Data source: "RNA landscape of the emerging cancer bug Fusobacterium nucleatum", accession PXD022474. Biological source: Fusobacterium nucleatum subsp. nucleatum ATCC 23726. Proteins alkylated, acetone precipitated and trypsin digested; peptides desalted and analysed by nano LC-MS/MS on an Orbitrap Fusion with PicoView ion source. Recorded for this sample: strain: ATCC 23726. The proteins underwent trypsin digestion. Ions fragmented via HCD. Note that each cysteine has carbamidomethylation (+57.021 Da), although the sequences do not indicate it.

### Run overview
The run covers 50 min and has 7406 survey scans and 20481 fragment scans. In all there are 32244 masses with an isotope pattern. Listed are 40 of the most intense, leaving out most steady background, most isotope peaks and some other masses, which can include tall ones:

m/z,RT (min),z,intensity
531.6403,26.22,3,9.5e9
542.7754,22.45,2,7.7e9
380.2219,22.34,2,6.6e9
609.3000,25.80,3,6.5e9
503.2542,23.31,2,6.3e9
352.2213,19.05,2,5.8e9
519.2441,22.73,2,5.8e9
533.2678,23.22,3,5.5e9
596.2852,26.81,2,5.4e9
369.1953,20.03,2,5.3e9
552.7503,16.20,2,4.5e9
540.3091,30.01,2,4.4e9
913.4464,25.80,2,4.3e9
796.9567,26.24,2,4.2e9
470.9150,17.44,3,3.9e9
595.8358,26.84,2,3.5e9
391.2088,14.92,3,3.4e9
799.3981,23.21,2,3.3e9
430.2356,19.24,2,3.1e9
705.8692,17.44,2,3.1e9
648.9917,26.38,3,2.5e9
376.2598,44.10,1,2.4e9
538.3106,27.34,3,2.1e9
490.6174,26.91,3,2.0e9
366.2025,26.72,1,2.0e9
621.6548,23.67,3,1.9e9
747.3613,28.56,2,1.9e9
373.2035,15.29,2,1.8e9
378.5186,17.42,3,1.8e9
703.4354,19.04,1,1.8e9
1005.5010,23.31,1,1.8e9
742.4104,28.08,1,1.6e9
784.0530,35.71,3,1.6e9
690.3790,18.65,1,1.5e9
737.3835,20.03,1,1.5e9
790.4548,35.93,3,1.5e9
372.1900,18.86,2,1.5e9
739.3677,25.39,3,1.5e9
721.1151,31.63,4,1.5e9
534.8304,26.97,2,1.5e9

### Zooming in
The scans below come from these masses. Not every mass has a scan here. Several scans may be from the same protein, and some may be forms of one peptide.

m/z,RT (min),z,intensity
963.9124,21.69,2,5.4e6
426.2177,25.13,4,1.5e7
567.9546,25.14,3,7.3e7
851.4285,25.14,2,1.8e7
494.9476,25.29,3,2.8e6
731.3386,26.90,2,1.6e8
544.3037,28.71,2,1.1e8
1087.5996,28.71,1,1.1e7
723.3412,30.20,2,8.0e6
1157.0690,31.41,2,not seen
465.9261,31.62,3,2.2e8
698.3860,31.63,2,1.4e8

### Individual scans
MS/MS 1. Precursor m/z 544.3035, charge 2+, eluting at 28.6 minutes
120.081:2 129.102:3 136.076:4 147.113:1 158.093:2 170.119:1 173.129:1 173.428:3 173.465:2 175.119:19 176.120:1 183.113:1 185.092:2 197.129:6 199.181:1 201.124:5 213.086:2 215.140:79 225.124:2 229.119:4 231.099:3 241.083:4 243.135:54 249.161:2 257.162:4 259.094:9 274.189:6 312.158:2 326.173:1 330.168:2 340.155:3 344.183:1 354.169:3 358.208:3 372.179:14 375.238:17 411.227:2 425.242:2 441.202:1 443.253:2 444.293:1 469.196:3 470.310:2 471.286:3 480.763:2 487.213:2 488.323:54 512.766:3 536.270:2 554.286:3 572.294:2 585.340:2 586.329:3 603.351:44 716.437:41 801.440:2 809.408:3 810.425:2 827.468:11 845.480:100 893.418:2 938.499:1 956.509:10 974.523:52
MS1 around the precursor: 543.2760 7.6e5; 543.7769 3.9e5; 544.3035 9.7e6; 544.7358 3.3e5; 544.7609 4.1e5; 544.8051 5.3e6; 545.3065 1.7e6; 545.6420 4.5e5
Peak identities:
- y(1)-NH3, 158.093
- TV-CO internal, 173.129
- y(1), 175.119
- y(1) M+1, 176.120
- TV-H2O internal, 183.113
- TV internal, 201.124
- a(2), 215.140
- b(2)-H2O, 225.124
- LD internal, 229.119
- EE-CO internal, 231.099
- EE-H2O internal, 241.083
- b(2), 243.135
- y(2)-NH3, 257.162
- EE internal, 259.094
- y(2), 274.189
- DLT-H2O internal, 312.158
- DLT internal, 330.168
- a(3), 344.183
- b(3)-H2O, 354.169
- y(3)-NH3, 358.208
- b(3), 372.179
- y(3), 375.238
- LDLT internal, 443.253
- y(4)-H2O, 470.310
- y(4), 488.323
- y(5)-H2O, 585.340
- y(5)-NH3, 586.329
- y(5), 603.351
- y(6), 716.437
- y(7)-H2O, 827.468
- y(7), 845.480
- y(8)-H2O, 956.509
- y(8), 974.523
Peptide: IEELDLTVR (near certain, 99%)

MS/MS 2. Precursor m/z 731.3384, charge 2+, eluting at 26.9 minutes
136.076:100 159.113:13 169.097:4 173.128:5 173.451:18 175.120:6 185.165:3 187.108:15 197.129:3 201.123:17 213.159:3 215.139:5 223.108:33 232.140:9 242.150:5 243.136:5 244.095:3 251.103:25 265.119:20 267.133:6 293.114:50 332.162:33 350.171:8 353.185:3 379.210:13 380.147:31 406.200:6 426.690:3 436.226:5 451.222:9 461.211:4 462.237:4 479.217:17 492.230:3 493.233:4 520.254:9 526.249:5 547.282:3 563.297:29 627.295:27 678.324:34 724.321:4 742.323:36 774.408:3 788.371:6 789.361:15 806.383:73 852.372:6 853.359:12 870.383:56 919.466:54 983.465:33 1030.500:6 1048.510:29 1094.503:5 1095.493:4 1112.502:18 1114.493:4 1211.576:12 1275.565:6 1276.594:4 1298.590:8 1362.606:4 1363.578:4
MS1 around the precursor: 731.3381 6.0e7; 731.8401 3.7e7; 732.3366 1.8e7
Peak identities:
- immonium Y, 136.076
- a(2), 159.113
- b(2)-H2O, 169.097
- y(1), 175.120
- b(2), 187.108
- EI-CO internal, 215.139
- SY-CO internal, 223.108
- y(2), 232.140
- IQ internal, 242.150
- EI internal, 243.136
- QD internal, 244.095
- SY internal, 251.103
- YE-CO internal, 265.119
- YE internal, 293.114
- b(3)-H2O, 332.162
- b(3), 350.171
- y(3), 379.210
- SYE internal, 380.147
- YEI internal, 406.200
- y(7)-H2O++, 426.690
- a(4), 451.222
- b(4)-H2O, 461.211
- b(4), 479.217
- y(8)++, 492.230
- SYEI internal, 493.233
- y(4), 526.249
- y(5)-CH4SO, 563.297
- y(5), 627.295
- y(6)-CH4SO, 678.324
- y(6)-H2O, 724.321
- y(6), 742.323
- y(7)-CH4SO, 806.383
- y(7)-H2O, 852.372
- y(7)-NH3, 853.359
- y(7), 870.383
- y(8)-CH4SO, 919.466
- y(8), 983.465
- y(9)-CH4SO, 1048.510
- y(9)-H2O, 1094.503
- y(9)-NH3, 1095.493
- y(9), 1112.502
- y(10)-CH4SO, 1211.576
- y(10), 1275.565
- y(11), 1362.606
Peptide: VSYEIQDTM[Oxidation]FGR (near certain, 99%)

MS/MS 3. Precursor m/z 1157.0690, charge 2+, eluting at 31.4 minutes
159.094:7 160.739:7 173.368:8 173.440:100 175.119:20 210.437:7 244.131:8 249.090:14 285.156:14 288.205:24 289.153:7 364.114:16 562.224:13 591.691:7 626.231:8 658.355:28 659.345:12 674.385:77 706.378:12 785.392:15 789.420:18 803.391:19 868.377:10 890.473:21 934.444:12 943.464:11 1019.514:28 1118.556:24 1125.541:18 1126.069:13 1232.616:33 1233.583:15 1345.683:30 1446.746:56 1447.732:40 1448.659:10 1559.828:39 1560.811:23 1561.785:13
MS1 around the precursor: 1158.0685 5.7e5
Peak identities:
- y(1), 175.119
- DK internal, 244.131
- b(2), 249.090
- y(2), 288.205
- b(3), 364.114
- y(6), 674.385
- y(7), 789.420
- b(7)-CH4SO, 803.391
- y(8), 890.473
- y(9), 1019.514
- y(10), 1118.556
- y(11), 1232.616
- y(12), 1345.683
- y(13), 1446.746
- y(14), 1559.828
Peptide: M[Oxidation]TDFDKLTLNVETDGSIEIR (near certain, 99%)

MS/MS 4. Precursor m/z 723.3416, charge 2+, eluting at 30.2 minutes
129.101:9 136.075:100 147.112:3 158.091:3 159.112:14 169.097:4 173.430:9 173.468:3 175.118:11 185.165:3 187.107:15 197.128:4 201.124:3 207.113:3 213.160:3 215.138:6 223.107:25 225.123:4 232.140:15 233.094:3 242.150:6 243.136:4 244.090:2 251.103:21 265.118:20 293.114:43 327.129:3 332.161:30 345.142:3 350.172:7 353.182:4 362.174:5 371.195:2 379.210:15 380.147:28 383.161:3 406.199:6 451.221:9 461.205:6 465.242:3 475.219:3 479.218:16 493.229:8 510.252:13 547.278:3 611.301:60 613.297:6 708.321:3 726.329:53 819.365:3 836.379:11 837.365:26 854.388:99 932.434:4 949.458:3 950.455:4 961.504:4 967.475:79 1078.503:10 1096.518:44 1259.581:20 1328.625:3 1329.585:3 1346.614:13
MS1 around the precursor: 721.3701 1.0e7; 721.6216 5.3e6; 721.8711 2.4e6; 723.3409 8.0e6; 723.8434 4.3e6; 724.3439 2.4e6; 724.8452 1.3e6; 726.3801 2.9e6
Compared with scan 2, this peptide measures about 15.99 Da lighter. Shared peaks include that scan's b(2), b(3), b(4), y(1), y(2) and y(3). Moved by the same mass: scan 2's y(4) to 510.252, y(5) to 611.301, y(6) to 726.329, y(7) to 854.388, y(8) to 967.475.
Peak identities:
- immonium Y, 136.075
- y(1)-NH3, 158.091
- a(2), 159.112
- b(2)-H2O, 169.097
- y(1), 175.118
- b(2), 187.107
- SY-CO internal, 223.107
- EI-H2O internal, 225.123
- y(2), 232.140
- SY-H2O internal, 233.094
- IQ internal, 242.150
- EI internal, 243.136
- SY internal, 251.103
- YE-CO internal, 265.118
- YE internal, 293.114
- QDT-H2O internal, 327.129
- b(3)-H2O, 332.161
- QDT internal, 345.142
- b(3), 350.172
- EIQ-H2O internal, 353.182
- EIQ internal, 371.195
- y(3), 379.210
- SYE internal, 380.147
- YEI internal, 406.199
- a(4), 451.221
- b(4)-H2O, 461.205
- b(4), 479.218
- y(4)-NH3, 493.229
- y(4), 510.252
- y(5), 611.301
- y(6)-H2O, 708.321
- y(6), 726.329
- y(7)-H2O, 836.379
- y(7)-NH3, 837.365
- y(7), 854.388
- y(8)-H2O, 949.458
- y(8)-NH3, 950.455
- y(8), 967.475
- y(9)-H2O, 1078.503
- y(9), 1096.518
- y(10), 1259.581
- y(11)-NH3, 1329.585
- y(11), 1346.614
Peptide: VSYEIQDTMFGR (near certain, 99%)

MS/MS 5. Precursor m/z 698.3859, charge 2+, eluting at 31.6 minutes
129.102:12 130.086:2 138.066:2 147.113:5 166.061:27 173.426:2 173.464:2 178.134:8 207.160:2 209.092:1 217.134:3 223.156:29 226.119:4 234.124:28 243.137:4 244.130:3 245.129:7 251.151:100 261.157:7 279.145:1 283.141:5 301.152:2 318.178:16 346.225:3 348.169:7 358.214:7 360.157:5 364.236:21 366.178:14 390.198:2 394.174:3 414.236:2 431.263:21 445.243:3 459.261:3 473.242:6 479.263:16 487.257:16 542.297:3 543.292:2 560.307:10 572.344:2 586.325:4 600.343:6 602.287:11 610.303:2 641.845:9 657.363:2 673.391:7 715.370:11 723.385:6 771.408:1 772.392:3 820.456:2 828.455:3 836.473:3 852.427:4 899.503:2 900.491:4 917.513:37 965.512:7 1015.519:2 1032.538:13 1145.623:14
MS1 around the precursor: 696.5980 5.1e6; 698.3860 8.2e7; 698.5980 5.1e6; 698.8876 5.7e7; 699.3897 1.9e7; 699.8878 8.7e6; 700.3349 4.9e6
Peak identities:
- y(1)-H2O, 129.102
- y(1)-NH3, 130.086
- y(1), 147.113
- PF-CO internal, 217.134
- a(2), 223.156
- LE internal, 243.137
- y(2)-NH3, 244.130
- PF internal, 245.129
- b(2), 251.151
- y(2), 261.157
- y(3)-NH3, 301.152
- y(3), 318.178
- b(3)-H2O, 346.225
- PFL internal, 358.214
- DPF internal, 360.157
- b(3), 364.236
- HLD internal, 366.178
- y(4)-NH3, 414.236
- y(4), 431.263
- y(8)++, 459.261
- LDPF internal, 473.242
- b(4), 479.263
- PFLE internal, 487.257
- y(5)-H2O, 542.297
- y(5), 560.307
- PFLEI internal, 600.343
- y(11)++, 641.845
- PFLEIG internal, 657.363
- y(6), 673.391
- b(6), 723.385
- y(7), 820.456
- b(7), 836.473
- y(8)-H2O, 899.503
- y(8)-NH3, 900.491
- y(8), 917.513
- b(8), 965.512
- y(9)-NH3, 1015.519
- y(9), 1032.538
- y(10), 1145.623
Peptide: LHLDPFLEIGNK (near certain, 99%)

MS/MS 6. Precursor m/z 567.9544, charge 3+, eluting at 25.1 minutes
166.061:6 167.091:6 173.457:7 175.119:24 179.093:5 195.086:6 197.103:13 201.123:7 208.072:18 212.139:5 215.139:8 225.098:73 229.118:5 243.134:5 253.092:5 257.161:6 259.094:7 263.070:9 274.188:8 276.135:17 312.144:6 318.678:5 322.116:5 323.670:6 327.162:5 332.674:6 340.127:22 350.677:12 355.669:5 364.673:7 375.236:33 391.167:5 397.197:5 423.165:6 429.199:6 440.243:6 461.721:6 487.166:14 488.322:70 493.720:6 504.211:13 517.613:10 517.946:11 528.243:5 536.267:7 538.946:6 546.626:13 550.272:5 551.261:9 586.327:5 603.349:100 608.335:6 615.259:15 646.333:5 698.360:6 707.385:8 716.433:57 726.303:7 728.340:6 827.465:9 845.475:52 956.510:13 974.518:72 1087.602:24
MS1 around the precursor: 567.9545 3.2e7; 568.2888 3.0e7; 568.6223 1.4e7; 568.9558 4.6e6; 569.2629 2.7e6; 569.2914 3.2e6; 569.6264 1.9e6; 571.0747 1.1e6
Relative to scan 1, the neutral mass is about 614.25 Da heavier. Shared peaks include that scan's y(1), y(2), y(3), y(4), y(5), y(6), y(7) and y(8).
Peak identities:
- y(1), 175.119
- a(2), 197.103
- TV internal, 201.123
- LT internal, 215.139
- b(2), 225.098
- LD internal, 229.118
- IE internal, 243.134
- HD internal, 253.092
- y(2)-NH3, 257.161
- EE internal, 259.094
- DM[Oxidation] internal, 263.070
- y(2), 274.188
- b(3)-H2O, 322.116
- b(3), 340.127
- b(6)-H2O++, 355.669
- b(6)++, 364.673
- y(3), 375.236
- DM[Oxidation]K internal, 391.167
- b(4)-CH4SO, 423.165
- b(7)++, 429.199
- b(4), 487.166
- y(4), 488.322
- b(8)++, 493.720
- y(13)+++, 538.946
- parent-CH4SO+++, 546.626
- b(5)-CH4SO, 551.261
- y(5)-NH3, 586.327
- y(5), 603.349
- b(5), 615.259
- y(6), 716.433
- b(6), 728.340
- y(7)-H2O, 827.465
- y(7), 845.475
- y(8)-H2O, 956.510
- y(8), 974.518
- y(9), 1087.602
Peptide: SHDM[Oxidation]KIEELDLTVR (near certain, 99%)

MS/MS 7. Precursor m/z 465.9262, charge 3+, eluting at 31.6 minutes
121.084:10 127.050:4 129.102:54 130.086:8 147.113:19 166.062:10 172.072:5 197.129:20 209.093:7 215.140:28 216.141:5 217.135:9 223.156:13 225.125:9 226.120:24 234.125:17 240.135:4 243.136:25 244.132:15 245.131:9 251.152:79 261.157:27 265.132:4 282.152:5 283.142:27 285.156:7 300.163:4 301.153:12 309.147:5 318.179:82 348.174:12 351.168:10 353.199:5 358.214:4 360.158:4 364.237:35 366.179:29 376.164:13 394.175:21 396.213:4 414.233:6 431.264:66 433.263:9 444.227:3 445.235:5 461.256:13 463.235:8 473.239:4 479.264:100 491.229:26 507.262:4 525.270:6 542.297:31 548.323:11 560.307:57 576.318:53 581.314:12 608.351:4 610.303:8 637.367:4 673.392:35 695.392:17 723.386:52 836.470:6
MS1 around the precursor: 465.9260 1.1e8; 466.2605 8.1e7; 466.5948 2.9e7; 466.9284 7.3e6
Same neutral mass as scan 5, at another charge and at about the same time. Shared peaks include that scan's b(6), b(7), y(1), y(2), y(3), y(4), y(5) and y(6).
Peak identities:
- y(1)-H2O, 129.102
- y(1)-NH3, 130.086
- y(1), 147.113
- GN internal, 172.072
- LE-CO internal, 215.140
- LE-CO internal M+1, 216.141
- PF-CO internal, 217.135
- a(2), 223.156
- LE-H2O internal, 225.125
- b(4)++, 240.135
- LE internal, 243.136
- y(2)-NH3, 244.132
- PF internal, 245.131
- b(2), 251.152
- y(2), 261.157
- IGN internal, 285.156
- y(3)-NH3, 301.153
- y(3), 318.179
- PFL internal, 358.214
- DPF internal, 360.158
- b(3), 364.237
- HLD internal, 366.179
- y(4)-NH3, 414.233
- y(4), 431.264
- b(4)-H2O, 461.256
- HLDP internal, 463.235
- LDPF internal, 473.239
- b(4), 479.264
- y(5)-H2O, 542.297
- a(5), 548.323
- y(5), 560.307
- b(5), 576.318
- y(6), 673.392
- a(6), 695.392
- b(6), 723.386
- b(7), 836.470
Peptide: LHLDPFLEIGNK (near certain, 99%)

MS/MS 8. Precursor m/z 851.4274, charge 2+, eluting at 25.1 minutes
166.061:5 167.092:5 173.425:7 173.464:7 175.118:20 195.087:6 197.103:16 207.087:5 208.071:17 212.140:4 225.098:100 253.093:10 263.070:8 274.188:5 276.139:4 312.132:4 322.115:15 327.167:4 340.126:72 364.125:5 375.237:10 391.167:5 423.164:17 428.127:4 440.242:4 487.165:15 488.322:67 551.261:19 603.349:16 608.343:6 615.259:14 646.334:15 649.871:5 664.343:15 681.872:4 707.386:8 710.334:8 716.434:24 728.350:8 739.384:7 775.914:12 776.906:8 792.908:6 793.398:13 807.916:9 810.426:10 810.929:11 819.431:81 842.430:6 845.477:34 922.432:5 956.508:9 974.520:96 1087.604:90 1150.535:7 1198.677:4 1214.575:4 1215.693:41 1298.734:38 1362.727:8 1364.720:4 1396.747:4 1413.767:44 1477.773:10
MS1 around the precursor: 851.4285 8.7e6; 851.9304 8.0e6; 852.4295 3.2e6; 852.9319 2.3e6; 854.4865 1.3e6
Same neutral mass as scan 6, at another charge and at about the same time. Shared peaks include that scan's y(2), y(3), y(4), y(5), y(6), y(7), y(8) and y(9).
Peak identities:
- y(1), 175.118
- a(2), 197.103
- b(2)-H2O, 207.087
- b(2), 225.098
- HD internal, 253.093
- DM[Oxidation] internal, 263.070
- y(2), 274.188
- M[Oxidation]K internal, 276.139
- a(3), 312.132
- b(3)-H2O, 322.115
- b(3), 340.126
- y(3), 375.237
- DM[Oxidation]K internal, 391.167
- b(4)-CH4SO, 423.164
- b(4), 487.165
- y(4), 488.322
- b(5)-CH4SO, 551.261
- y(5), 603.349
- b(5), 615.259
- y(11)-CH4SO++, 649.871
- b(6)-CH4SO, 664.343
- y(11)++, 681.872
- y(12)-CH4SO++, 707.386
- b(6)-H2O, 710.334
- y(6), 716.434
- b(6), 728.350
- y(12)++, 739.384
- y(13)-CH4SO++, 775.914
- y(13)++, 807.916
- parent-CH4SO++, 819.431
- parent-H2O++, 842.430
- y(7), 845.477
- b(8)-CH4SO, 922.432
- y(8)-H2O, 956.508
- y(8), 974.520
- y(9), 1087.604
- b(10)-CH4SO, 1150.535
- y(10)-NH3, 1198.677
- y(10), 1215.693
- y(11)-CH4SO, 1298.734
- y(11), 1362.727
- y(12)-CH4SO, 1413.767
- y(12), 1477.773
Peptide: SHDM[Oxidation]KIEELDLTVR (near certain, 99%)

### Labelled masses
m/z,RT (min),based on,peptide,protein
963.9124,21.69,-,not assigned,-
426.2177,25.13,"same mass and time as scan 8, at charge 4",SHDM[Oxidation]KIEELDLTVR,rpoA
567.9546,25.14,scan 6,SHDM[Oxidation]KIEELDLTVR,rpoA
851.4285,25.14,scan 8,SHDM[Oxidation]KIEELDLTVR,rpoA
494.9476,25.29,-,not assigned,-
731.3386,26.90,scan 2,VSYEIQDTM[Oxidation]FGR,rpoA
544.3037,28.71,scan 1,IEELDLTVR,rpoA
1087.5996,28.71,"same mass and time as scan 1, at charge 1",IEELDLTVR,rpoA
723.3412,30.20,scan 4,VSYEIQDTMFGR,rpoA
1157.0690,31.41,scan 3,M[Oxidation]TDFDKLTLNVETDGSIEIR,rpoA
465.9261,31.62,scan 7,LHLDPFLEIGNK,rpoA
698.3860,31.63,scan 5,LHLDPFLEIGNK,rpoA

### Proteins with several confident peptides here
- Scans 1, 2, 3, 4, 5, 6, 7 and 8: 5 peptides of DNA-directed RNA polymerase subunit alpha (rpoA, Q8RE44). These scans cover residues 178-209, 221-232 and 257-270 of its 326 residues.